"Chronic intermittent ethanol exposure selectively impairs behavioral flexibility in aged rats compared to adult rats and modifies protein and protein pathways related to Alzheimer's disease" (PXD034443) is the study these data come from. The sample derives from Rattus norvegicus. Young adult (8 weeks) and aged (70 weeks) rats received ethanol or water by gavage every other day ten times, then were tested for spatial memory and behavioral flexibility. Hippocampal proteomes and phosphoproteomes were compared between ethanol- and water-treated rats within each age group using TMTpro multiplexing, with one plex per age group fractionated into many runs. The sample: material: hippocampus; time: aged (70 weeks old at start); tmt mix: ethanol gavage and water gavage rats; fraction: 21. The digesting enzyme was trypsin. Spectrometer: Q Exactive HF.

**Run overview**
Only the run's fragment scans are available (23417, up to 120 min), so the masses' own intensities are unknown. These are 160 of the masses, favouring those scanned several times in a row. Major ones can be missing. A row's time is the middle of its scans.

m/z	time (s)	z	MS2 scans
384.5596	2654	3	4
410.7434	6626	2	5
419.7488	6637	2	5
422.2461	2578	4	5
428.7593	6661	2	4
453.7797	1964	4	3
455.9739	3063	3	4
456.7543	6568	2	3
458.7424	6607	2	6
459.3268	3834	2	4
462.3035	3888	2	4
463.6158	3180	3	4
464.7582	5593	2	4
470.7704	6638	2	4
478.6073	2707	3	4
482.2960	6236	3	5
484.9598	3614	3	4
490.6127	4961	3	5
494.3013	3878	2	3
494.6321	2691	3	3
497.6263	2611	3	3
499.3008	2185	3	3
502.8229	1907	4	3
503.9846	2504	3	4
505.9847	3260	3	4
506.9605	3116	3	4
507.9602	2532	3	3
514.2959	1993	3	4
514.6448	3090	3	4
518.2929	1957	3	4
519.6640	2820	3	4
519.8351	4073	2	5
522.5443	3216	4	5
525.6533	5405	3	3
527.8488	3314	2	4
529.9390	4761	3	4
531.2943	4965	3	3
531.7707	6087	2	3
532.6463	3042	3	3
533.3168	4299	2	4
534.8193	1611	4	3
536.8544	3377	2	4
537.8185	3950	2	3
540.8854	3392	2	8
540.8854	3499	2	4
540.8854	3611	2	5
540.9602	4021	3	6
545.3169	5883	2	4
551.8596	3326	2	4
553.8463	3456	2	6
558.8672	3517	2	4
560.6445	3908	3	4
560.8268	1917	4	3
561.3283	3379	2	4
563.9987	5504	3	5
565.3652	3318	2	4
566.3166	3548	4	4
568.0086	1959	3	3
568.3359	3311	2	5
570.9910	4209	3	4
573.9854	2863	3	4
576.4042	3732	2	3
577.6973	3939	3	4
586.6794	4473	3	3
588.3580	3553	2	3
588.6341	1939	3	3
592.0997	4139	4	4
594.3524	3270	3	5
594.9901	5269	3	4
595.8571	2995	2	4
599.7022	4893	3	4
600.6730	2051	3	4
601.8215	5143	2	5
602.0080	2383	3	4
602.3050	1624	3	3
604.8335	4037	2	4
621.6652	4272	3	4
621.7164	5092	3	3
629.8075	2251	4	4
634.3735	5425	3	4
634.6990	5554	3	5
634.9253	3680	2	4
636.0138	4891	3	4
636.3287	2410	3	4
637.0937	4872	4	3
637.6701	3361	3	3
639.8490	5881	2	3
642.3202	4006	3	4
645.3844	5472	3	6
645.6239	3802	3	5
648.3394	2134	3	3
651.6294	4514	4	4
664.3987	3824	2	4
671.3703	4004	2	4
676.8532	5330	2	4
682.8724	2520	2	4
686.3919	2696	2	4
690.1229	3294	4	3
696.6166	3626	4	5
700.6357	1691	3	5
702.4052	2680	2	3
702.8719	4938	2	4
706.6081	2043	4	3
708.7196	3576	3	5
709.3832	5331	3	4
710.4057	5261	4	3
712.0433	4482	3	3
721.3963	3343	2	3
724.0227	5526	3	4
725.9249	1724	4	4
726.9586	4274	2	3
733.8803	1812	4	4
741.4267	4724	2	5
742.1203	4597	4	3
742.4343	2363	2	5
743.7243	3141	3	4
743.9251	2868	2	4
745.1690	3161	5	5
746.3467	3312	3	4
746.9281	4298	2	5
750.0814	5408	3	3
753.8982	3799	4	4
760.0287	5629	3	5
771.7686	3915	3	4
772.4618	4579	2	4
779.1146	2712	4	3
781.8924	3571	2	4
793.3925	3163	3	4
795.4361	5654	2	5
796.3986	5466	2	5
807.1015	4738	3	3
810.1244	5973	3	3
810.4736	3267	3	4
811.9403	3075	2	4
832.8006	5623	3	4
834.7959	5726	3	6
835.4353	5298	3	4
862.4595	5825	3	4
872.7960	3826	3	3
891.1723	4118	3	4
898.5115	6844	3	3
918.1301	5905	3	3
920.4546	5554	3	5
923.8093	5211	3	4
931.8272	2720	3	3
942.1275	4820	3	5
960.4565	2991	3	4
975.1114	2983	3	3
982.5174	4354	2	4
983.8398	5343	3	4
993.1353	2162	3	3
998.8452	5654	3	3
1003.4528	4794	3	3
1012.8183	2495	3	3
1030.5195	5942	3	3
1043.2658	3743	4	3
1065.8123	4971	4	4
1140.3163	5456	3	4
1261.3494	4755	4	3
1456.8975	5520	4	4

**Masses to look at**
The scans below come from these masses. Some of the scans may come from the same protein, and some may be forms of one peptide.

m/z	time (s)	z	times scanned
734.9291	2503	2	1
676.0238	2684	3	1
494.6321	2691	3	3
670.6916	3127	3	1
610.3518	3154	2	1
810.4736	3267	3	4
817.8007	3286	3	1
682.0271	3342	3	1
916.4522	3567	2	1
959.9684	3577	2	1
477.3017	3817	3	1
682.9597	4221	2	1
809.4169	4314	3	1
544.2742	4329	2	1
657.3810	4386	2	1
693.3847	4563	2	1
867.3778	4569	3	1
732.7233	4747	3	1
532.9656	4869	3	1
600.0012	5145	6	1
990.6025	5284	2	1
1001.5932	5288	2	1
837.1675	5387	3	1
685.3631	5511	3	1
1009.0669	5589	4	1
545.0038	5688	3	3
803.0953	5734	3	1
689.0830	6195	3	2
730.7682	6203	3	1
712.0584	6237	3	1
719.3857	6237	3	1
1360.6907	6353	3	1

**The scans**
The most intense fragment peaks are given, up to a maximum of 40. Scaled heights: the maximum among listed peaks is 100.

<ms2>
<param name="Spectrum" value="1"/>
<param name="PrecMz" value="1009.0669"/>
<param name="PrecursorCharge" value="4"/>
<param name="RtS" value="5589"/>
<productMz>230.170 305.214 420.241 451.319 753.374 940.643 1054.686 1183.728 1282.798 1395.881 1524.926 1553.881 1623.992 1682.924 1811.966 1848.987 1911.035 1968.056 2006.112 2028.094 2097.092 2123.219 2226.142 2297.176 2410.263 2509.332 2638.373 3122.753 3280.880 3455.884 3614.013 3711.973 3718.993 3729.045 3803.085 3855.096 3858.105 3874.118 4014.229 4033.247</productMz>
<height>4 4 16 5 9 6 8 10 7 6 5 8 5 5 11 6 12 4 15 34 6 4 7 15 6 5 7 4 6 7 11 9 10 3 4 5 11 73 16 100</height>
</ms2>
Peptide: [+304.2071]-N[+0.9840]GFEPASLK[+304.2071]EEVGEEAIVELVENGK[+304.2071]K[+304.2071] [very strong]
From: Myosin-9 (Myh9, Q62812)
Ions assigned: intact tag = 305.214 | b1 = 420.241 | y1 = 451.319 | b4 = 753.374 | y3 = 940.643 | y4 = 1054.686 | y5 = 1183.728 | y6 = 1282.798 | y7 = 1395.881 | y8 = 1524.926 | b9 = 1553.881 | y9 = 1623.992 | b10 = 1682.924 | b11 = 1811.966 | b12 = 1911.035 | b13 = 1968.056 | b14 = 2097.092 | y14 = 2123.219 | b15 = 2226.142 | b16 = 2297.176 | b17 = 2410.263 | b18 = 2509.332 | b19 = 2638.373 | y22 = 3280.880 | y25 = 3614.013 | parent = 4033.247

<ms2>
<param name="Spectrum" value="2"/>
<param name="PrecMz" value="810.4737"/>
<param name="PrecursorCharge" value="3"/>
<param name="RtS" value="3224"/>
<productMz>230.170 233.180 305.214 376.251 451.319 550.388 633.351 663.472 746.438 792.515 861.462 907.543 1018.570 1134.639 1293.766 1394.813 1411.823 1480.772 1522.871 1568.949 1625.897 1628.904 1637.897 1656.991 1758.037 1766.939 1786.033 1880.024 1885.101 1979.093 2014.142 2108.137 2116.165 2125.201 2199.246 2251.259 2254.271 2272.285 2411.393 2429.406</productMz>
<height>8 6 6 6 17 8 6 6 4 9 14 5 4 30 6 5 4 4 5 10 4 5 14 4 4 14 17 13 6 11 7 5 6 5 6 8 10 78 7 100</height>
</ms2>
Peptide: [+304.2071]-AQELDK[+304.2071]TQDELVK[+304.2071] [very strong]
From: Erythrocyte membrane protein band 4.1-like 3 (Epb41l3, A6KF70)
Ions assigned: intact tag = 305.214 | b1 = 376.251 | y1 = 451.319 | y2 = 550.388 | b3 = 633.351 | y3 = 663.472 | b4 = 746.438 | y4 = 792.515 | b5 = 861.462 | y5 = 907.543 | y6-NH3 = 1018.570 | b6 = 1293.766 | b7 = 1394.813 | b8 = 1522.871 | y8 = 1568.949 | b9 = 1637.897 | b10 = 1766.939 | b11 = 1880.024 | b12 = 1979.093 | parent = 2429.406

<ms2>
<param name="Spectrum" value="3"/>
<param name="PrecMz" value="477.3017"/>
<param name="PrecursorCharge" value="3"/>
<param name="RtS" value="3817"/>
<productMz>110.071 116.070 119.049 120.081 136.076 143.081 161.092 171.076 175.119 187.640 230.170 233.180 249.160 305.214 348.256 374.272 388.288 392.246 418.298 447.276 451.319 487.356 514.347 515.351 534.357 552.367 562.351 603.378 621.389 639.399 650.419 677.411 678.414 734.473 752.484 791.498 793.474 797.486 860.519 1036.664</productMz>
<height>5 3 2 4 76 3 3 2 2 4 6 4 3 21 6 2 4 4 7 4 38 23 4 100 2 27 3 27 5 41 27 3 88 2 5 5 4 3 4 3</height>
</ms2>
Peptide: [+304.2071]-PLYLSTK[+304.2071] [very strong]
From: Isocitrate dehydrogenase [NADP], mitochondrial (Idh2, P56574) (or a close relative)
Ions assigned: imm. Y = 136.076 | intact tag = 305.214 | a1 = 374.272 | y1 = 451.319 | a2 = 487.356 | b2 = 515.351 | y2-H2O = 534.357 | y2 = 552.367 | y3-H2O = 621.389 | y3 = 639.399 | a3 = 650.419 | b3 = 678.414 | y4-H2O = 734.473 | y4 = 752.484 | b4 = 791.498 | b5-H2O = 860.519

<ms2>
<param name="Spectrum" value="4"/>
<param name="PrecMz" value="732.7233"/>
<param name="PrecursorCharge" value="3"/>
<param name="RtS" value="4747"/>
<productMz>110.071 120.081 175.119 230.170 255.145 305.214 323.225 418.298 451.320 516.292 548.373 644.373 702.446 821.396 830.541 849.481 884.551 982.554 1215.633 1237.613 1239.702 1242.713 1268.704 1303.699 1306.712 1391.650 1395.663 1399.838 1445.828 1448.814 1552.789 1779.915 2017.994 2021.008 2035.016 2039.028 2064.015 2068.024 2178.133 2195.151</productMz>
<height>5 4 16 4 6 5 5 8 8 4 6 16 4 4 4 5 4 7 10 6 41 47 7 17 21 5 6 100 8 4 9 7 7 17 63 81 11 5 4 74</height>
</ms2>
Peptide: [+304.2071]-ANLQIDQINTDLNLER and a sodium ion in place of a proton (+21.982 Da), position not fixed by the fragments [very weak]
From: Myosin-9 (Myh9, Q62812), if the peptide is right
Ions assigned: y1 = 175.119 | intact tag = 305.214 | y5 = 644.373 | y10 = 1215.633 | b11 = 1552.789 | b13 = 1779.915

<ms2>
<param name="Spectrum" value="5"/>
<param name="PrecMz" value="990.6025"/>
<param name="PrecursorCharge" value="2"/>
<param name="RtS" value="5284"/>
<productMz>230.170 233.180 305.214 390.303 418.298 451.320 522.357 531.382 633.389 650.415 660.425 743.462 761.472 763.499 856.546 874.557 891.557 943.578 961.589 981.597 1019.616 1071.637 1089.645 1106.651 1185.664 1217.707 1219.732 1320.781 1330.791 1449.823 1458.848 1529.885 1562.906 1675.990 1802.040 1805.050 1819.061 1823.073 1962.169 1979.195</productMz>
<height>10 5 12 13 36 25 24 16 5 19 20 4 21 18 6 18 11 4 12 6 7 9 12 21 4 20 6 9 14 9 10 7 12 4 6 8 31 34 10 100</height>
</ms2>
Peptide: [+304.2071]-IIETLSQQLQAK[+304.2071] [very strong]
From: Prefoldin subunit 2 (Pfdn2, B0BN18)
Ions assigned: intact tag = 305.214 | a1 = 390.303 | b1 = 418.298 | y1 = 451.320 | y2 = 522.357 | b2 = 531.382 | y3-NH3 = 633.389 | y3 = 650.415 | b3 = 660.425 | b4-H2O = 743.462 | b4 = 761.472 | y4 = 763.499 | b5-H2O = 856.546 | b5 = 874.557 | y5 = 891.557 | b6-H2O = 943.578 | b6 = 961.589 | parent-H2O++ = 981.597 | y6 = 1019.616 | b7-H2O = 1071.637 | b7 = 1089.645 | y7 = 1106.651 | b8 = 1217.707 | y8 = 1219.732 | y9 = 1320.781 | b9 = 1330.791 | y10 = 1449.823 | b10 = 1458.848 | b11 = 1529.885 | y11 = 1562.906

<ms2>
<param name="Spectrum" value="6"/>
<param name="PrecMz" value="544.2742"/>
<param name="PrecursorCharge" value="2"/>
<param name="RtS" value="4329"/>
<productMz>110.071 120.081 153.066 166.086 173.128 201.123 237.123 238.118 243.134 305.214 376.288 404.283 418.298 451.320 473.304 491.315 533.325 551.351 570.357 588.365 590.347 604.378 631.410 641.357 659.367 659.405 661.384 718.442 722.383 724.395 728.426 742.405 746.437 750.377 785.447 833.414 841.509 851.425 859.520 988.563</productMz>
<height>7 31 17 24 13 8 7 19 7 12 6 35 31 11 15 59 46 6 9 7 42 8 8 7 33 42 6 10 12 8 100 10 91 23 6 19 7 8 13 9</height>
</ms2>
Peptide: [+304.2071]-LDGC[+57.0215]TAF [very strong]
From: Bifunctional 3'-phosphoadenosine 5'-phosphosulfate synthase 1 (Papss1, A0A0G2K0L0)
Ions assigned: imm. F = 120.081 | y1 = 166.086 | y2 = 237.123 | intact tag = 305.214 | b1 = 418.298 | b2 = 533.325 | b3 = 590.347 | a4 = 722.383 | b4 = 750.377 | b5-H2O = 833.414 | b5 = 851.425

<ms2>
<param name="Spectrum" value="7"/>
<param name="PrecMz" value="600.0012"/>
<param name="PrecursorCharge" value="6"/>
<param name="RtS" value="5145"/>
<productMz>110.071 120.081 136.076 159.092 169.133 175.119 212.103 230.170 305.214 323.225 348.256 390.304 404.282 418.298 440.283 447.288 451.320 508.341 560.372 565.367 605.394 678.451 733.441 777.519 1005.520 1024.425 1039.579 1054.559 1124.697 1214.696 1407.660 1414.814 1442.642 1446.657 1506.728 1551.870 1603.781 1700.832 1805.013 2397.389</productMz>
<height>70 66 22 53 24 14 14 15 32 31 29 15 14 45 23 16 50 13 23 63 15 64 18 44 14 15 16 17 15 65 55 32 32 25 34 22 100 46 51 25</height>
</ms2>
Peptide: [+304.2071]-IFLVLGTPNEDTWPGVHSLPHFK[+304.2071]PER [strong]
From: Cyclin-dependent kinase 14 (Cdk14, A0A8I6A7V5)
Ions assigned: imm. H = 110.071 | imm. F = 120.081 | imm. W = 159.092 | y1 = 175.119 | PN internal = 212.103 | intact tag = 305.214 | a1 = 390.304 | b1 = 418.298 | b2 = 565.367 | b3 = 678.451 | b4 = 777.519 | y7 = 1214.696 | y9 = 1414.814 | y10 = 1551.870 | y13 = 1805.013

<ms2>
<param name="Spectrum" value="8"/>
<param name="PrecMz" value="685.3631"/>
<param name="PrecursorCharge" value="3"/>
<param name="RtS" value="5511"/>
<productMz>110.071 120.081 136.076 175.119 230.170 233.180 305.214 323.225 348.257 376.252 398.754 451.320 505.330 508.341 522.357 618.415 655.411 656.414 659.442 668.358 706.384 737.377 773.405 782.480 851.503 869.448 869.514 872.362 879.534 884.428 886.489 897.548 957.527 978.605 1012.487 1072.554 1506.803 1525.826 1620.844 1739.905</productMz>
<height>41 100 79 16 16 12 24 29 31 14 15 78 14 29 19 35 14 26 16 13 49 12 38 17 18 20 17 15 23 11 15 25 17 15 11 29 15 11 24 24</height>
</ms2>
Peptide: [+304.2071]-AWSGYLDAIFNHSIR [very strong]
From: Solute carrier family 7 (Cationic amino acid transporter, y+ system), member 4 (Slc7a4, F7FP86)
Ions assigned: imm. H = 110.071 | imm. F = 120.081 | imm. Y = 136.076 | y1 = 175.119 | intact tag = 305.214 | a1 = 348.257 | b1 = 376.252 | b4 = 706.384 | y6 = 773.405 | b5 = 869.448 | y7 = 886.489 | y8 = 957.527 | y9 = 1072.554

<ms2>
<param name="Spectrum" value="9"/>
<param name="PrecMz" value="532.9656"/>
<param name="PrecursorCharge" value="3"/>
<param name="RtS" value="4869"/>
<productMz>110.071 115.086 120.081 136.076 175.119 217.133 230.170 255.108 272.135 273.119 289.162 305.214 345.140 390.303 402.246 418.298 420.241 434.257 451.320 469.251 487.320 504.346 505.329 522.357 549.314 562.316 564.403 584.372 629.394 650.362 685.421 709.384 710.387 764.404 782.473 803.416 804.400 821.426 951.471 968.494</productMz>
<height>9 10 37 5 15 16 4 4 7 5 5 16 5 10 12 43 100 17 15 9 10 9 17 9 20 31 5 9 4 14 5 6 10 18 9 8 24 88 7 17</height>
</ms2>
Peptide: [+304.2071]-LNPFGNTFLNR [very strong]
From: EH domain-containing protein 2 (Ehd2, Q4V8H8)
Ions assigned: imm. F = 120.081 | y1 = 175.119 | GNT-H2O internal = 255.108 | y2-NH3 = 272.135 | GNT internal = 273.119 | y2 = 289.162 | intact tag = 305.214 | a1 = 390.303 | y3 = 402.246 | b1 = 418.298 | a2 = 504.346 | y4 = 549.314 | b3 = 629.394 | y5 = 650.362 | y6 = 764.404 | y7-H2O = 803.416 | y7-NH3 = 804.400 | y7 = 821.426 | y8-NH3 = 951.471 | y8 = 968.494

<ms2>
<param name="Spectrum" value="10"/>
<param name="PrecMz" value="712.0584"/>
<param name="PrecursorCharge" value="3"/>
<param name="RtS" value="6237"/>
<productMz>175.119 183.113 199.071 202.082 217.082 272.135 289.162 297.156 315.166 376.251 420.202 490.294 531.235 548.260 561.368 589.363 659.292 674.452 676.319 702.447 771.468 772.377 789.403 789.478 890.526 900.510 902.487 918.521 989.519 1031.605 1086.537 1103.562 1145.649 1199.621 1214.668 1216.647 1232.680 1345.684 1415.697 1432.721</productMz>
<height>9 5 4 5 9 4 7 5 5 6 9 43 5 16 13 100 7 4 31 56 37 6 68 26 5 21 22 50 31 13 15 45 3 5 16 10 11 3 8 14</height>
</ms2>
Peptide: [+304.2071]-ANVISELNSILQQMNR [very strong]
From: SH3 and multiple ankyrin repeat domains protein 2 (Shank2, Q9QX74)
Ions assigned: y1 = 175.119 | SE-H2O internal = 199.071 | NS internal = 202.082 | SE internal = 217.082 | y2-NH3 = 272.135 | y2 = 289.162 | LNS-H2O internal = 297.156 | LNS internal = 315.166 | b1 = 376.251 | y3 = 420.202 | b2 = 490.294 | y4-NH3 = 531.235 | y4 = 548.260 | a3 = 561.368 | b3 = 589.363 | y5-NH3 = 659.292 | a4 = 674.452 | y5 = 676.319 | b4 = 702.447 | b5-H2O = 771.468 | y6-NH3 = 772.377 | y6 = 789.403 | b5 = 789.478 | a6 = 890.526 | b6-H2O = 900.510 | y7 = 902.487 | b6 = 918.521 | y8 = 989.519 | b7 = 1031.605 | y9-NH3 = 1086.537 | y9 = 1103.562 | b8 = 1145.649 | y10-NH3 = 1199.621 | b9-H2O = 1214.668 | y10 = 1216.647 | b9 = 1232.680 | y11 = 1345.684 | y12-NH3 = 1415.697 | y12 = 1432.721

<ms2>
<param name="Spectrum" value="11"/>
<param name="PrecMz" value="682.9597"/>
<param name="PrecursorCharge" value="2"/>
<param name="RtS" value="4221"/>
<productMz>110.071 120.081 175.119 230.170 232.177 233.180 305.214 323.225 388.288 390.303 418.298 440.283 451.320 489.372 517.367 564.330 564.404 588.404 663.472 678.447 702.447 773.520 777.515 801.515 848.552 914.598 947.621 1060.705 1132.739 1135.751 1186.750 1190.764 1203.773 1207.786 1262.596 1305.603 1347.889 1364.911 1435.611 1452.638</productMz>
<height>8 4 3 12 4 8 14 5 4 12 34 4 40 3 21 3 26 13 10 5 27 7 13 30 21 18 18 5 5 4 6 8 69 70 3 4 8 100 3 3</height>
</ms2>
Peptide: [+304.2071]-LVANVLK[+304.2071] [very strong]
From: Chloride channel protein (Clcn6, A6IU39)
Ions assigned: intact tag = 305.214 | a1 = 390.303 | b1 = 418.298 | y1 = 451.320 | a2 = 489.372 | b2 = 517.367 | y2 = 564.404 | b3 = 588.404 | y3 = 663.472 | b4 = 702.447 | a5 = 773.520 | y4 = 777.515 | b5 = 801.515 | y5 = 848.552 | b6 = 914.598 | y6 = 947.621 | parent = 1364.911

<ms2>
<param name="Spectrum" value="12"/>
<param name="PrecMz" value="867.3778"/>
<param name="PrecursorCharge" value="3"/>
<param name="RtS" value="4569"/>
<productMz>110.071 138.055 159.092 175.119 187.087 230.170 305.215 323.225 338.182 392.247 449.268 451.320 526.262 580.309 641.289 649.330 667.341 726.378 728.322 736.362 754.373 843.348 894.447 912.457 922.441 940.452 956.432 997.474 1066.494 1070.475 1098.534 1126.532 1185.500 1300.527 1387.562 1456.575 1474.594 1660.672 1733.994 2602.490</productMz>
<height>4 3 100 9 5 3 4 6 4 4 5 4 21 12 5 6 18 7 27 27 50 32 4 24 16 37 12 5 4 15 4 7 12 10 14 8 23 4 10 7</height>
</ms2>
Peptide: [+304.2071]-SGMSSWWSSDDNLDSDSTYR [very strong]
From: Disks large-associated protein 2 (Dlgap2, P97837)
Ions assigned: imm. W = 159.092 | y1 = 175.119 | intact tag = 305.215 | y2 = 338.182 | b1 = 392.247 | b2 = 449.268 | y4 = 526.262 | b3 = 580.309 | y5 = 641.289 | b4-H2O = 649.330 | b4 = 667.341 | a5 = 726.378 | y6 = 728.322 | b5-H2O = 736.362 | b5 = 754.373 | y7 = 843.348 | a6 = 912.457 | b6-H2O = 922.441 | b6 = 940.452 | y8 = 956.432 | y9 = 1070.475 | a7 = 1098.534 | b7 = 1126.532 | y10 = 1185.500 | y11 = 1300.527 | y12 = 1387.562 | y13-H2O = 1456.575 | y13 = 1474.594 | y14 = 1660.672

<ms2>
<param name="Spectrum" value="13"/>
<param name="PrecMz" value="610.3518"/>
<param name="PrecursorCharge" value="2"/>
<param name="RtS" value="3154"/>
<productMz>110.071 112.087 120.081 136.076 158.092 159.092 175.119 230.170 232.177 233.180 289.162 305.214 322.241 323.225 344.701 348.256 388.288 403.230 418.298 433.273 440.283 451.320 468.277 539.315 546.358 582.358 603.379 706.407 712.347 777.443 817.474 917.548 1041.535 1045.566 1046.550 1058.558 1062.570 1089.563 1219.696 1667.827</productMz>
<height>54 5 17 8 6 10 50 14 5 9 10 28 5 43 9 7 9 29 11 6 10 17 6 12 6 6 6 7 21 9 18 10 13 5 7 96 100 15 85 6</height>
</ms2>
Peptide: [+304.2071]-LQGVDLDR [very strong]
From: DNA repair protein RAD50 (Rad50, Q9JIL8)
Ions assigned: imm. R-NH3 = 112.087 | y1-NH3 = 158.092 | y1 = 175.119 | intact tag = 305.214 | y3 = 403.230 | b1 = 418.298 | b2 = 546.358 | b3 = 603.379 | b5 = 817.474 | parent = 1219.696

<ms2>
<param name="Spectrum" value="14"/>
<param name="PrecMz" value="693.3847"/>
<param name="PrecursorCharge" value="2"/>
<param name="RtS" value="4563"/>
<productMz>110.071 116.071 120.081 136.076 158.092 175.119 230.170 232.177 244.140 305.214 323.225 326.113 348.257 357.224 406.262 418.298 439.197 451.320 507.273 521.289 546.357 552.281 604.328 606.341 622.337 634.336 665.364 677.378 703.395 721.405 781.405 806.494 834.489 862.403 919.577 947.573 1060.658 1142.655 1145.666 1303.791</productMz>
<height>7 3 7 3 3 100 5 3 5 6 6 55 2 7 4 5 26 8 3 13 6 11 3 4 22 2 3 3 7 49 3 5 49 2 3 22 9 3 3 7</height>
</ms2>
Peptide: [+304.2071]-TDTVIILC[+47.9847]R [strong]
From: Calcyclin-binding protein (Cacybp, Q6AYK6)
Ions assigned: y1-NH3 = 158.092 | y1 = 175.119 | intact tag = 305.214 | y2 = 326.113 | b1 = 406.262 | y3 = 439.197 | b2 = 521.289 | y4 = 552.281 | b3-H2O = 604.328 | b3 = 622.337 | y5 = 665.364 | b4-H2O = 703.395 | b4 = 721.405 | a5 = 806.494 | b5 = 834.489 | a6 = 919.577 | b6 = 947.573 | b7 = 1060.658

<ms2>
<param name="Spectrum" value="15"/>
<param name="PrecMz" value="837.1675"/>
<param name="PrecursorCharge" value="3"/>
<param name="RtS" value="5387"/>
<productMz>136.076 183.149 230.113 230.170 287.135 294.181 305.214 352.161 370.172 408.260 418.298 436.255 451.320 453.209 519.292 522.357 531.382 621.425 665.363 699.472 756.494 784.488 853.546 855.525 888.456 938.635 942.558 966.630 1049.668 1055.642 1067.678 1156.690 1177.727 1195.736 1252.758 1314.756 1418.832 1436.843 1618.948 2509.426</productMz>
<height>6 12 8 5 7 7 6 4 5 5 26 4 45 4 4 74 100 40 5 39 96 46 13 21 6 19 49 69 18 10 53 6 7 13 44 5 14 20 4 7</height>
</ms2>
Peptide: [+304.2071]-LIPAGPITQGTTISAYVAK[+304.2071] [very strong]
From: cAMP and cAMP-inhibited cGMP 3',5'-cyclic phosphodiesterase 10A (Pde10a, Q9QYJ6)
Ions assigned: imm. Y = 136.076 | TQ internal = 230.113 | TQG internal = 287.135 | intact tag = 305.214 | b1 = 418.298 | PAGPI internal = 436.255 | y1 = 451.320 | y2 = 522.357 | b2 = 531.382 | y3 = 621.425 | b4 = 699.472 | b5 = 756.494 | y4 = 784.488 | b6 = 853.546 | y5 = 855.525 | a7 = 938.635 | y6 = 942.558 | b7 = 966.630 | b8-H2O = 1049.668 | y7 = 1055.642 | b8 = 1067.678 | y8 = 1156.690 | b9-H2O = 1177.727 | b9 = 1195.736 | b10 = 1252.758 | y10 = 1314.756 | b12-H2O = 1436.843

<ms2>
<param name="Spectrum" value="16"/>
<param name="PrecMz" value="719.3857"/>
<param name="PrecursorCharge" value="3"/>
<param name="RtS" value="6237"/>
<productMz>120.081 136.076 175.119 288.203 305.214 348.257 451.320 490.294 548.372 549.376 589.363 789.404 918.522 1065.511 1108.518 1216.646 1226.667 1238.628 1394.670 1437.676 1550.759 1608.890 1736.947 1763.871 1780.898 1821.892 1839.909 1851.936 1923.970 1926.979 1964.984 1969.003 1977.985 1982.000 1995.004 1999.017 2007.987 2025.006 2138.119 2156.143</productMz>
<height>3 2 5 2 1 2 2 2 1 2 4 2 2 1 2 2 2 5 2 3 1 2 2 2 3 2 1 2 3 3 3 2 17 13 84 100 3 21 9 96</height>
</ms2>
Peptide: [+304.2071]-ANVISELNSILQQMNR with a sodium ion in place of a proton (+21.982 Da) (unlocalised) [weak]
From: SH3 and multiple ankyrin repeat domains protein 2 (Shank2, Q9QX74), if the peptide is right
Ions assigned: y1 = 175.119 | intact tag = 305.214 | a1 = 348.257 | b2 = 490.294 | b3 = 589.363 | y6 = 789.404 | y10 = 1216.646 | y12-NH3 = 1437.676 | y13-NH3 = 1550.759 | b12 = 1608.890 | b13 = 1736.947 | y15-NH3 = 1763.871 | y15 = 1780.898 | parent = 2156.143

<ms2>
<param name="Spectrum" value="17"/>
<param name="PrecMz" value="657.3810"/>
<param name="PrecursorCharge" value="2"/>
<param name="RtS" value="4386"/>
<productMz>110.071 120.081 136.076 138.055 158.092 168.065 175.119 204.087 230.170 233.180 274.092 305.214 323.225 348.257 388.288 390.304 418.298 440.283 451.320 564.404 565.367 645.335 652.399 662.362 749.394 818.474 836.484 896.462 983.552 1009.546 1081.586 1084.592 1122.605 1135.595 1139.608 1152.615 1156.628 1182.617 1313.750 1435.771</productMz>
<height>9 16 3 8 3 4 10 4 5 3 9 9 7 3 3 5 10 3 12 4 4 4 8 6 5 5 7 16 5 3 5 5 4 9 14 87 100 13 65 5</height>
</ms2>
Peptide: [+304.2071]-IFSPSFVGR [very strong]
From: Myotubularin related protein 10 (Mtmr10, G3V810)
Ions assigned: imm. F = 120.081 | y1-NH3 = 158.092 | y1 = 175.119 | intact tag = 305.214 | a1 = 390.304 | b1 = 418.298 | b2 = 565.367 | y6-NH3 = 645.335 | b3 = 652.399 | y6 = 662.362 | y7 = 749.394 | b5-H2O = 818.474 | b5 = 836.484 | y8 = 896.462 | b6 = 983.552 | parent = 1313.750

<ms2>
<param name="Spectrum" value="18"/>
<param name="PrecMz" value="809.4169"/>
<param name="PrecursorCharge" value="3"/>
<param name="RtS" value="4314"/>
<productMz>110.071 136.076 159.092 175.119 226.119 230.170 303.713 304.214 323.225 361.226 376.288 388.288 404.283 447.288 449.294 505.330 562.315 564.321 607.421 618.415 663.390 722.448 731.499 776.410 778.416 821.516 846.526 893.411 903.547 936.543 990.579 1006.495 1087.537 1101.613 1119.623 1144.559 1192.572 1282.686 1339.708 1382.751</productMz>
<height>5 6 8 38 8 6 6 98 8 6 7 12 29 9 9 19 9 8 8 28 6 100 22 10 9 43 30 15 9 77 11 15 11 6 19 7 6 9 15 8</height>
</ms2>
Peptide: [+304.2071]-VTLLDGSEYGC[+47.9847]DVDK[+304.2071]R [strong]
From: Erythrocyte membrane protein band 4.1-like 3 (Epb41l3, A6KF70)
Ions assigned: imm. Y = 136.076 | y1 = 175.119 | y2++ = 304.214 | a1 = 376.288 | b1 = 404.283 | b2 = 505.330 | y2 = 607.421 | b3 = 618.415 | y3 = 722.448 | b4 = 731.499 | y4 = 821.516 | b5 = 846.526 | b6 = 903.547 | y5 = 936.543 | b7 = 990.579 | y6 = 1087.537 | b8-H2O = 1101.613 | b8 = 1119.623 | y7 = 1144.559 | b9 = 1282.686 | b10 = 1339.708

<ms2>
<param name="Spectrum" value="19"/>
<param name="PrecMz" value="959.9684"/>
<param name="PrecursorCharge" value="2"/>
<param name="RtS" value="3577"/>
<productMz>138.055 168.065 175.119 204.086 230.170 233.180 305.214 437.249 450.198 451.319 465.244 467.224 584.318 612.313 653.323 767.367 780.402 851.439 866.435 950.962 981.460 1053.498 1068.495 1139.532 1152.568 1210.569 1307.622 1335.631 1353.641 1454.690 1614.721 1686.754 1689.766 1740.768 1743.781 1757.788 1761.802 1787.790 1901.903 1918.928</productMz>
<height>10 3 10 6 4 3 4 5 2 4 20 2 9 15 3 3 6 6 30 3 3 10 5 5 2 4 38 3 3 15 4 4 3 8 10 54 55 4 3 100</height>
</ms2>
Peptide: [+304.2071]-C[+57.0215]FPAASDVNSVYER [very strong]
From: SH3 and multiple ankyrin repeat domains protein 2 (Shank2, Q9QX74)
Ions assigned: y1 = 175.119 | intact tag = 305.214 | a1 = 437.249 | y3-NH3 = 450.198 | b1 = 465.244 | y3 = 467.224 | a2 = 584.318 | b2 = 612.313 | y5 = 653.323 | y6 = 767.367 | b4 = 780.402 | b5 = 851.439 | y7 = 866.435 | parent-H2O++ = 950.962 | y8 = 981.460 | b7 = 1053.498 | y9 = 1068.495 | y10 = 1139.532 | b8 = 1152.568 | y11 = 1210.569 | y12 = 1307.622 | b10-H2O = 1335.631 | b10 = 1353.641 | y13 = 1454.690 | parent = 1918.928

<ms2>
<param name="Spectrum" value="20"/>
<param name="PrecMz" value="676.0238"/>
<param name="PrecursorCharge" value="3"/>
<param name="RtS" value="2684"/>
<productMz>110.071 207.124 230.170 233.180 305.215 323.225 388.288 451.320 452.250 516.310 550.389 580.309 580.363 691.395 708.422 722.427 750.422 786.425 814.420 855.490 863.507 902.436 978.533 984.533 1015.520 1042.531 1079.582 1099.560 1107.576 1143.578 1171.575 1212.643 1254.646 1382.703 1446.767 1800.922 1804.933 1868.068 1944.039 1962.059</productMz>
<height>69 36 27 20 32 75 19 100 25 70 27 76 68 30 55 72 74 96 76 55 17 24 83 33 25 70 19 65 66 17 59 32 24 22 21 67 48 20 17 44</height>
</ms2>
Peptide: [+304.2071]-M[+15.9949]QPHLDEFQEK[+304.2071] [very strong]
From: Apolipoprotein A-I (Apoa1, P04639)
Ions assigned: imm. H = 110.071 | intact tag = 305.215 | y1 = 451.320 | b1 = 452.250 | b2-CH4SO = 516.310 | b2 = 580.309 | y2 = 580.363 | y3-NH3 = 691.395 | y3 = 708.422 | b4-CH4SO = 750.422 | a4 = 786.425 | b4 = 814.420 | y4 = 855.490 | b5-CH4SO = 863.507 | b6-CH4SO = 978.533 | y5 = 984.533 | b6 = 1042.531 | y6 = 1099.560 | b7-CH4SO = 1107.576 | a7 = 1143.578 | b7 = 1171.575 | y7 = 1212.643 | b8-CH4SO = 1254.646 | b9-CH4SO = 1382.703 | y9 = 1446.767

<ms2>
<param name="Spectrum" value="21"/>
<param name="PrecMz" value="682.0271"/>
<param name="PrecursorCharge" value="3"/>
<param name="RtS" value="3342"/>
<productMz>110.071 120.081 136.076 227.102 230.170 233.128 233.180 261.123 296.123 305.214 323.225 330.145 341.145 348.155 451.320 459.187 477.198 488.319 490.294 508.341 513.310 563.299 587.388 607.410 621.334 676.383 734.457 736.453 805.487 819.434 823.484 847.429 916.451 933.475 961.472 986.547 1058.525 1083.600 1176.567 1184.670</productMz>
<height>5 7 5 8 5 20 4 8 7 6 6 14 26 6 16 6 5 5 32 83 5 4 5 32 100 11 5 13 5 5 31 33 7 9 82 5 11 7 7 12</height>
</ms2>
Peptide: [+304.2071]-GQMPENPYSEVGK[+304.2071] [very strong]
From: SH3 and multiple ankyrin repeat domains protein 2 (Shank2, Q9QX74)
Ions assigned: imm. Y = 136.076 | PE internal = 227.102 | PY-CO internal = 233.128 | PY internal = 261.123 | intact tag = 305.214 | PYS-H2O internal = 330.145 | PEN internal = 341.145 | PYS internal = 348.155 | y1 = 451.320 | PYSE internal = 477.198 | b2 = 490.294 | y2 = 508.341 | y3 = 607.410 | b3 = 621.334 | y4 = 736.453 | a5 = 819.434 | y5 = 823.484 | b5 = 847.429 | a6 = 933.475 | b6 = 961.472 | y6 = 986.547 | b7 = 1058.525 | y7 = 1083.600

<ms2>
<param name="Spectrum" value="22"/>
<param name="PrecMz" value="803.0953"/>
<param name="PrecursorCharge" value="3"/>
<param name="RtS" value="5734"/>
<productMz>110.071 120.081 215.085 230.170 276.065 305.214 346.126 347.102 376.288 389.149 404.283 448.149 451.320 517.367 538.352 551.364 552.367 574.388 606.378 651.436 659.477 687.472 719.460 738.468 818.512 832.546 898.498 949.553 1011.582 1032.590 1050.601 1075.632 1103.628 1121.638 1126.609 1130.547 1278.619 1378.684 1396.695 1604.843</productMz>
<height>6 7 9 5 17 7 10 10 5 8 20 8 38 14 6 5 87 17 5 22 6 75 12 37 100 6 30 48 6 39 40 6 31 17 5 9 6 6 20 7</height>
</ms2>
Peptide: [+304.2071]-VIGLMMTAC[+57.0215]DLC[+57.0215]SVTK[+304.2071] [very strong]
From: cAMP and cAMP-inhibited cGMP 3',5'-cyclic phosphodiesterase 10A (Pde10a, Q9QYJ6)
Ions assigned: C[+57.0215]D internal = 276.065 | intact tag = 305.214 | AC[+57.0215]D internal = 347.102 | a1 = 376.288 | C[+57.0215]DL internal = 389.149 | b1 = 404.283 | TAC[+57.0215]D internal = 448.149 | y1 = 451.320 | b2 = 517.367 | y2 = 552.367 | b3 = 574.388 | y3 = 651.436 | a4 = 659.477 | b4 = 687.472 | y4 = 738.468 | b5 = 818.512 | y5 = 898.498 | b6 = 949.553 | y6 = 1011.582 | b7-H2O = 1032.590 | b7 = 1050.601 | b8-H2O = 1103.628 | b8 = 1121.638 | y7 = 1126.609 | b10-H2O = 1378.684 | b10 = 1396.695

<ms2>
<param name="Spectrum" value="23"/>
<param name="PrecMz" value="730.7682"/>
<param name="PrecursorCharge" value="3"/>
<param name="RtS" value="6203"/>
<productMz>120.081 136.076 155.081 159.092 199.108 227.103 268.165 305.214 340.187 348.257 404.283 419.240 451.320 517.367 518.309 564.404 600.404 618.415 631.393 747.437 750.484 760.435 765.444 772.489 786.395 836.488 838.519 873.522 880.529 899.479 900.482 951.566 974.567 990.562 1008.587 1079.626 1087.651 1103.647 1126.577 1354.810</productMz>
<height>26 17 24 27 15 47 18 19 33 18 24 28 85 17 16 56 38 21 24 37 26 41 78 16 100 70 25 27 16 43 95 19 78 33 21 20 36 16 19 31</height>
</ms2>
Peptide: [+304.2071]-VLTM[+15.9949]APGLITLEIVPFR [very strong]
From: Bifunctional 3'-phosphoadenosine 5'-phosphosulfate synthase 1 (Papss1, A0A0G2K0L0)
Ions assigned: imm. F = 120.081 | PG internal = 155.081 | PGL internal = 268.165 | intact tag = 305.214 | b1 = 404.283 | y3 = 419.240 | b2 = 517.367 | y4 = 518.309 | b3-H2O = 600.404 | b3 = 618.415 | y5 = 631.393 | b4-H2O = 747.437 | y6 = 760.435 | b4 = 765.444 | b5-CH4SO = 772.489 | b5 = 836.488 | y7 = 873.522 | y8 = 974.567 | b7 = 990.562 | y9 = 1087.651 | b8 = 1103.647 | y12 = 1354.810

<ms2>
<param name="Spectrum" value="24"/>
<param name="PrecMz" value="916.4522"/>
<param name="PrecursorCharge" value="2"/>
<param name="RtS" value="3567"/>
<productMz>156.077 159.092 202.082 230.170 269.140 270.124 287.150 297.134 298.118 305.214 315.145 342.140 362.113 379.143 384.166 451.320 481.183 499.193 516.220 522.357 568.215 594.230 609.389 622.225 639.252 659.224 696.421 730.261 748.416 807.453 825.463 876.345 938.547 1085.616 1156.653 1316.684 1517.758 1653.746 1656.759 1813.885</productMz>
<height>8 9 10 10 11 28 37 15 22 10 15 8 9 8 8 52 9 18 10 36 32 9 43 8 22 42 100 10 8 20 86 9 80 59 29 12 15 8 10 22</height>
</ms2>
Peptide: QWSNC[+57.0215]AFLESSAK[+304.2071] [very strong]
From: Ras-related protein Rap-1b (Rap1b, Q62636)
Ions assigned: imm. W = 159.092 | SN internal = 202.082 | a2 = 287.150 | b2-H2O = 297.134 | b2-NH3 = 298.118 | intact tag = 305.214 | b2 = 315.145 | SNC[+57.0215] internal = 362.113 | C[+57.0215]AF internal = 379.143 | b3-H2O = 384.166 | y1 = 451.320 | b4-NH3 = 499.193 | b4 = 516.220 | y2 = 522.357 | y3 = 609.389 | b5-NH3 = 659.224 | y4 = 696.421 | b6-NH3 = 730.261 | y5-H2O = 807.453 | y5 = 825.463 | b7-H2O = 876.345 | y6 = 938.547 | y7 = 1085.616 | y8 = 1156.653 | y9 = 1316.684 | y11 = 1517.758

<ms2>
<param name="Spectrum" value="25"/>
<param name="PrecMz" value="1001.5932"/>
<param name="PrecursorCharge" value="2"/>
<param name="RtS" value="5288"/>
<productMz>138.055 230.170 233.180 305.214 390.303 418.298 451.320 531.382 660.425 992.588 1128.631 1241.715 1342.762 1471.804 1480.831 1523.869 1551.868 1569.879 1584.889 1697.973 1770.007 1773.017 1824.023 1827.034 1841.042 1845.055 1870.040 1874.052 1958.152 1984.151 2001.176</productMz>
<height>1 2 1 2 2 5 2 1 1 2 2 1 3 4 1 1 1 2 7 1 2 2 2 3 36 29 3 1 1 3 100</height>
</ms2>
Peptide: not identified

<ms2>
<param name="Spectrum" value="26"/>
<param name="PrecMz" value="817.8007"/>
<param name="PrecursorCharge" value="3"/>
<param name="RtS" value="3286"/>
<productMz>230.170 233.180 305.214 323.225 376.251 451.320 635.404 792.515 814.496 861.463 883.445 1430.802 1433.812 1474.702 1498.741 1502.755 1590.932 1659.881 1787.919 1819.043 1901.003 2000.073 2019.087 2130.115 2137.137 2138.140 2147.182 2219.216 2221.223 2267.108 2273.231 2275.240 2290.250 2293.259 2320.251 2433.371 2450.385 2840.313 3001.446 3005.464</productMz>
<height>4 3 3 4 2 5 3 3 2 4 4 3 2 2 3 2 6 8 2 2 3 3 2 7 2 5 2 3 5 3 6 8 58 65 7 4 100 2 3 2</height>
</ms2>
Peptide: [+304.2071]-AQELDK[+304.2071]TQDELVK[+304.2071] + a sodium ion in place of a proton (+21.982 Da) (site open) [weak]
From: Erythrocyte membrane protein band 4.1-like 3 (Epb41l3, A6KF70), if the peptide is right
Ions assigned: intact tag = 305.214 | b1 = 376.251 | y1 = 451.320 | y4 = 792.515 | b5 = 883.445 | b9 = 1659.881 | y10 = 1819.043

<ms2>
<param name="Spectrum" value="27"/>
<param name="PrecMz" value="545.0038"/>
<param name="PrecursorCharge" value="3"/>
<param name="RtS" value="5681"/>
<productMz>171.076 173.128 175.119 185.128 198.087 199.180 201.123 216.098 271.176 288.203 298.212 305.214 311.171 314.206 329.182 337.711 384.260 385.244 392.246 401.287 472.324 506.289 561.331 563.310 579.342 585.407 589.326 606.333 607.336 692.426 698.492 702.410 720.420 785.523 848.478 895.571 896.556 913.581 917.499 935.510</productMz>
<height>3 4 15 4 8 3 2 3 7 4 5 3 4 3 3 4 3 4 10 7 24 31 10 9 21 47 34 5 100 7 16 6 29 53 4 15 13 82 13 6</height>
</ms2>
Peptide: [+304.2071]-SNTIQSIIAIIR [very strong]
From: Guanine nucleotide-binding protein G(i) subunit alpha-1 (Gnai1, P10824) (or a close relative)
Ions assigned: SI-CO internal = 173.128 | y1 = 175.119 | IA internal = 185.128 | NT-H2O internal = 198.087 | SI internal = 201.123 | NT internal = 216.098 | y2-NH3 = 271.176 | y2 = 288.203 | IIA internal = 298.212 | intact tag = 305.214 | NTI-H2O internal = 311.171 | SII internal = 314.206 | NTI internal = 329.182 | y3-NH3 = 384.260 | SIIA internal = 385.244 | b1 = 392.246 | y3 = 401.287 | y4 = 472.324 | b2 = 506.289 | a3 = 579.342 | y5 = 585.407 | b3-H2O = 589.326 | b3 = 607.336 | a4 = 692.426 | y6 = 698.492 | b4-H2O = 702.410 | b4 = 720.420 | y7 = 785.523 | b5 = 848.478 | y8-H2O = 895.571 | y8-NH3 = 896.556 | y8 = 913.581 | b6-H2O = 917.499 | b6 = 935.510

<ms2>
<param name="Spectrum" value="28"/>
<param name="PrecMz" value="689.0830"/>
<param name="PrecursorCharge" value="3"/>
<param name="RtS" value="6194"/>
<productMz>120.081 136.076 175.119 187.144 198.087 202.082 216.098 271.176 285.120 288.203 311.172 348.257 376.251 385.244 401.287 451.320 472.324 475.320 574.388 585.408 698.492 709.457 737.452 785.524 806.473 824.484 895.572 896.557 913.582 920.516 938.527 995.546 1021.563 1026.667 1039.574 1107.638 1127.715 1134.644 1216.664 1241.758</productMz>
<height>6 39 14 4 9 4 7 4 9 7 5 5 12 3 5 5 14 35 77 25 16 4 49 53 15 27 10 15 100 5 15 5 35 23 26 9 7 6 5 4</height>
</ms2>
Against scan 27, the neutral mass is about 432.24 Da heavier. The peaks in common include scan 27's y1, y2, y3, y4, y5, y6, y7 and y8. Moved by the same mass: scan 27's b1 to 824.484 (b5 here), b2 to 938.527 (b6 here), b3 to 1039.574 (b7 here).
Peptide: [+304.2071]-AVVYSNTIQSIIAIIR [very strong]
From: Guanine nucleotide-binding protein G(i) subunit alpha-1 (Gnai1, P10824)
Ions assigned: imm. Y = 136.076 | y1 = 175.119 | NT-H2O internal = 198.087 | SN internal = 202.082 | NT internal = 216.098 | y2-NH3 = 271.176 | y2 = 288.203 | a1 = 348.257 | b1 = 376.251 | SIIA internal = 385.244 | y3 = 401.287 | y4 = 472.324 | b2 = 475.320 | b3 = 574.388 | y5 = 585.408 | y6 = 698.492 | a4 = 709.457 | b4 = 737.452 | y7 = 785.524 | b5-H2O = 806.473 | b5 = 824.484 | y8-H2O = 895.572 | y8-NH3 = 896.557 | y8 = 913.582 | b6-H2O = 920.516 | b6 = 938.527 | b7-H2O = 1021.563 | y9 = 1026.667 | b7 = 1039.574 | y10 = 1127.715 | b8-H2O = 1134.644 | y11 = 1241.758

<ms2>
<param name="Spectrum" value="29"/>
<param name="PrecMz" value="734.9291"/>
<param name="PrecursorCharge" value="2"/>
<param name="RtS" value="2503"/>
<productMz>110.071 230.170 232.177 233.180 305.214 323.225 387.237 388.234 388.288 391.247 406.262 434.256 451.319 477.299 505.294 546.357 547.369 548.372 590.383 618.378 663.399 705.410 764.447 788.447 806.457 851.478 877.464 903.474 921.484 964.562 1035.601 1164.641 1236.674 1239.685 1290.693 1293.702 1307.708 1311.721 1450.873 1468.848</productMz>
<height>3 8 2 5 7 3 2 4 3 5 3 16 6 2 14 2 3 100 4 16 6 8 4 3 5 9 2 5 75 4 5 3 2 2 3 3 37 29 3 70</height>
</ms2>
Peptide: [+304.2071]-EALSTDPK[+304.2071] [very strong]
From: Megakaryocyte-associated tyrosine-protein kinase (Matk, P41243)
Ions assigned: intact tag = 305.214 | a1 = 406.262 | b1 = 434.256 | y1 = 451.319 | a2 = 477.299 | b2 = 505.294 | y2 = 548.372 | a3 = 590.383 | b3 = 618.378 | y3 = 663.399 | b4 = 705.410 | y4 = 764.447 | b5-H2O = 788.447 | b5 = 806.457 | y5 = 851.478 | b6-H2O = 903.474 | b6 = 921.484 | y6 = 964.562 | y7 = 1035.601 | parent = 1468.848

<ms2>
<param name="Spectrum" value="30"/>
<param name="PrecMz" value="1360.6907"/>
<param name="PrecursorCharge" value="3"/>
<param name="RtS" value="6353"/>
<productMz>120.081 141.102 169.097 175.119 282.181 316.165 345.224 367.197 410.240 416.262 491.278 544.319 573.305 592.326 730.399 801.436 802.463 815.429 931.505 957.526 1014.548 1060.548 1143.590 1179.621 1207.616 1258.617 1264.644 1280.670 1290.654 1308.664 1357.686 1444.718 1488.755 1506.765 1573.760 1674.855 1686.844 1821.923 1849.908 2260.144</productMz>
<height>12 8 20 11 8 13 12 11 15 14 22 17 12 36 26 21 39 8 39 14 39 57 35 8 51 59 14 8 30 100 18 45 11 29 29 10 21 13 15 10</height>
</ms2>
Peptide: [+304.2071]-ADTPIEEFTPTPAFPALQYLESVDEGGVAWQAGLR [very strong]
From: SH3 and multiple ankyrin repeat domains protein 2 (Shank2, Q9QX74)
Ions assigned: imm. F = 120.081 | PA-CO internal = 141.102 | PA internal = 169.097 | y1 = 175.119 | PAL internal = 282.181 | PAF internal = 316.165 | y3 = 345.224 | PTPA internal = 367.197 | PALQ internal = 410.240 | y4 = 416.262 | b2 = 491.278 | y5 = 544.319 | PALQY internal = 573.305 | b3 = 592.326 | y6 = 730.399 | y7 = 801.436 | b5 = 802.463 | b6 = 931.505 | y9 = 957.526 | y10 = 1014.548 | b7 = 1060.548 | y11 = 1143.590 | a8 = 1179.621 | b8 = 1207.616 | y12 = 1258.617 | a9 = 1280.670 | b9-H2O = 1290.654 | b9 = 1308.664 | y13 = 1357.686 | y14 = 1444.718 | b11-H2O = 1488.755 | b11 = 1506.765 | y15 = 1573.760 | b13 = 1674.855 | y16 = 1686.844 | b14 = 1821.923 | y17 = 1849.908

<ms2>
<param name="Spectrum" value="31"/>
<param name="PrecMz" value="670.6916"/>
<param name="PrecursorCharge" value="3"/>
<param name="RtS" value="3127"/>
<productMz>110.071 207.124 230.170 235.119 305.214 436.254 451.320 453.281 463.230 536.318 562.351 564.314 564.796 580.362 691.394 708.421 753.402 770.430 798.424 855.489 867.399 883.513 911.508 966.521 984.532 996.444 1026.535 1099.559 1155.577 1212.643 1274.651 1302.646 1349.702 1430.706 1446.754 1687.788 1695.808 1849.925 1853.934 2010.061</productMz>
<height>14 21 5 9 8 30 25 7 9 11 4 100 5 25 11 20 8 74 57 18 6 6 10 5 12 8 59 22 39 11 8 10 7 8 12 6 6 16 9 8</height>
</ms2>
Compared with scan 20, the neutral mass is about 16.00 Da lighter. Shared peaks include scan 20's y1, y2, y3, y4, y5, y6, y7 and y9. Moved by the same mass: that scan's b1 to 436.254, b2 to 564.314, b4 to 798.424, b6 to 1026.535, b7 to 1155.577.
Peptide: [+304.2071]-MQPHLDEFQEK[+304.2071] [very strong]
From: Apolipoprotein A-I (Apoa1, P04639)
Ions assigned: imm. H = 110.071 | PH-CO internal = 207.124 | PH internal = 235.119 | intact tag = 305.214 | b1 = 436.254 | y1 = 451.320 | PHLD internal = 463.230 | a2 = 536.318 | y2-H2O = 562.351 | b2 = 564.314 | y2 = 580.362 | y3-NH3 = 691.394 | y3 = 708.421 | a4 = 770.430 | b4 = 798.424 | y4 = 855.489 | a5 = 883.513 | b5 = 911.508 | y5-H2O = 966.521 | y5 = 984.532 | b6 = 1026.535 | y6 = 1099.559 | b7 = 1155.577 | y7 = 1212.643 | a8 = 1274.651 | b8 = 1302.646 | y8 = 1349.702 | b9 = 1430.706 | y9 = 1446.754 | parent = 2010.061

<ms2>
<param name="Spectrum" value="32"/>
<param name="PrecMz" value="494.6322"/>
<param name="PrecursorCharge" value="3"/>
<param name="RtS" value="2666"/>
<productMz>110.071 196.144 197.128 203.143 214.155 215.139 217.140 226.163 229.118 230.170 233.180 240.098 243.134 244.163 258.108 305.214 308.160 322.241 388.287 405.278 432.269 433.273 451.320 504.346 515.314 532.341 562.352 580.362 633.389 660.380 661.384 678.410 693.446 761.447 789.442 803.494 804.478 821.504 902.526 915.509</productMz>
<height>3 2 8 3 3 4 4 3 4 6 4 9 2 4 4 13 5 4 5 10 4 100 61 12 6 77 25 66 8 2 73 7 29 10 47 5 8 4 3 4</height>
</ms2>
Peptide: [+304.2071]-QVEQLEK[+304.2071] [very strong]
From: Eukaryotic translation initiation factor 3 subunit A (Eif3a, Q1JU68)
Ions assigned: LE-CO internal = 215.139 | y1++ = 226.163 | VE internal = 229.118 | EQ-H2O internal = 240.098 | LE internal = 243.134 | EQ internal = 258.108 | intact tag = 305.214 | a1 = 405.278 | b1 = 433.273 | y1 = 451.320 | a2 = 504.346 | b2-NH3 = 515.314 | b2 = 532.341 | y2-H2O = 562.352 | y2 = 580.362 | a3 = 633.389 | b3 = 661.384 | y3 = 693.446 | a4 = 761.447 | b4 = 789.442 | y4-H2O = 803.494 | y4-NH3 = 804.478 | y4 = 821.504 | b5 = 902.526

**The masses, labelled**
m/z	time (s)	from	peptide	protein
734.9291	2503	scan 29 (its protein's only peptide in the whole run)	[+304.2071]-EALSTDPK[+304.2071]	Matk (rests on one peptide)
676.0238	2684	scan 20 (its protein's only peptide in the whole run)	[+304.2071]-M[+15.9949]QPHLDEFQEK[+304.2071]	Apoa1 (rests on one peptide)
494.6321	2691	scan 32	[+304.2071]-QVEQLEK[+304.2071]	Eif3a
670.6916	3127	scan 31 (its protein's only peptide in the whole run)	[+304.2071]-MQPHLDEFQEK[+304.2071]	Apoa1 (rests on one peptide)
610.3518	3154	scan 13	[+304.2071]-LQGVDLDR	Rad50
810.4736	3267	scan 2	[+304.2071]-AQELDK[+304.2071]TQDELVK[+304.2071]	Epb41l3
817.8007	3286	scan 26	[+304.2071]-AQELDK[+304.2071]TQDELVK[+304.2071], carrying a sodium ion in place of a proton (+21.982 Da) at an undetermined site (only a guess)	Epb41l3, if the peptide is right
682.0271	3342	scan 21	[+304.2071]-GQMPENPYSEVGK[+304.2071]	Shank2
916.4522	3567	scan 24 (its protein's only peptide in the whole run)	QWSNC[+57.0215]AFLESSAK[+304.2071]	Rap1b (rests on one peptide)
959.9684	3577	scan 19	[+304.2071]-C[+57.0215]FPAASDVNSVYER	Shank2
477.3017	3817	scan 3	[+304.2071]-PLYLSTK[+304.2071]	Idh2 (or a close relative)
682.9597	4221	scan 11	[+304.2071]-LVANVLK[+304.2071]	Clcn6
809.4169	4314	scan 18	[+304.2071]-VTLLDGSEYGC[+47.9847]DVDK[+304.2071]R	Epb41l3
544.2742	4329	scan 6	[+304.2071]-LDGC[+57.0215]TAF	Papss1
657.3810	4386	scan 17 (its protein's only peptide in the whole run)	[+304.2071]-IFSPSFVGR	Mtmr10 (rests on one peptide)
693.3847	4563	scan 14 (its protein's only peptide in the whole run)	[+304.2071]-TDTVIILC[+47.9847]R	Cacybp (rests on one peptide)
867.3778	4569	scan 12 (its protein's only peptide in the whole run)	[+304.2071]-SGMSSWWSSDDNLDSDSTYR	Dlgap2 (rests on one peptide)
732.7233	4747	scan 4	[+304.2071]-ANLQIDQINTDLNLER plus a sodium ion in place of a proton (+21.982 Da), site not determined (only a guess)	Myh9, if the peptide is right
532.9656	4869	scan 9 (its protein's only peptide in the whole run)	[+304.2071]-LNPFGNTFLNR	Ehd2 (rests on one peptide)
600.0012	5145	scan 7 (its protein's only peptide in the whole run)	[+304.2071]-IFLVLGTPNEDTWPGVHSLPHFK[+304.2071]PER	Cdk14 (rests on one peptide)
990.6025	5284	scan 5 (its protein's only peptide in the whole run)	[+304.2071]-IIETLSQQLQAK[+304.2071]	Pfdn2 (rests on one peptide)
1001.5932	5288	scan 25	no label	-
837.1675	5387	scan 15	[+304.2071]-LIPAGPITQGTTISAYVAK[+304.2071]	Pde10a
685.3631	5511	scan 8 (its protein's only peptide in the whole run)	[+304.2071]-AWSGYLDAIFNHSIR	Slc7a4 (rests on one peptide)
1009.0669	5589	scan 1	[+304.2071]-N[+0.9840]GFEPASLK[+304.2071]EEVGEEAIVELVENGK[+304.2071]K[+304.2071]	Myh9
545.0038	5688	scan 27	[+304.2071]-SNTIQSIIAIIR	Gnai1 (or a close relative)
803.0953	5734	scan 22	[+304.2071]-VIGLMMTAC[+57.0215]DLC[+57.0215]SVTK[+304.2071]	Pde10a
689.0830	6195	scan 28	[+304.2071]-AVVYSNTIQSIIAIIR	Gnai1
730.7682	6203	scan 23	[+304.2071]-VLTM[+15.9949]APGLITLEIVPFR	Papss1
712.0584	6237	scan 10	[+304.2071]-ANVISELNSILQQMNR	Shank2
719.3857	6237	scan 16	[+304.2071]-ANVISELNSILQQMNR, carrying a sodium ion in place of a proton (+21.982 Da) at an undetermined site (only a guess)	Shank2, if the peptide is right
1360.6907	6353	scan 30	[+304.2071]-ADTPIEEFTPTPAFPALQYLESVDEGGVAWQAGLR	Shank2

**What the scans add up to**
- Scans 2 and 18: 2 peptides of Erythrocyte membrane protein band 4.1-like 3 (Epb41l3, A6KF70). These scans cover residues 117-132 and 734-746 of its 1105 residues. Scan 26 may belong here too.
- Scans 6 and 23: 2 peptides of Bifunctional 3'-phosphoadenosine 5'-phosphosulfate synthase 1 (Papss1, A0A0G2K0L0). These scans cover residues 320-326 and 545-561 of its 624 residues.
- Scans 10, 19, 21 and 30: 4 peptides of SH3 and multiple ankyrin repeat domains protein 2 (Shank2, Q9QX74). These scans cover residues 268-302, 431-444, 608-620 and 1246-1261 of its 1474 residues. Scan 16 may belong here too.
- Scans 15 and 22: 2 peptides of cAMP and cAMP-inhibited cGMP 3',5'-cyclic phosphodiesterase 10A (Pde10a, Q9QYJ6). These scans cover residues 149-167 and 665-680 of its 794 residues.
- Scans 27 and 28: 2 peptides of Guanine nucleotide-binding protein G(i) subunit alpha-1 (Gnai1, P10824). These scans cover residues 71-86 of its 354 residues. 1 of the peptides could also come from a close relative.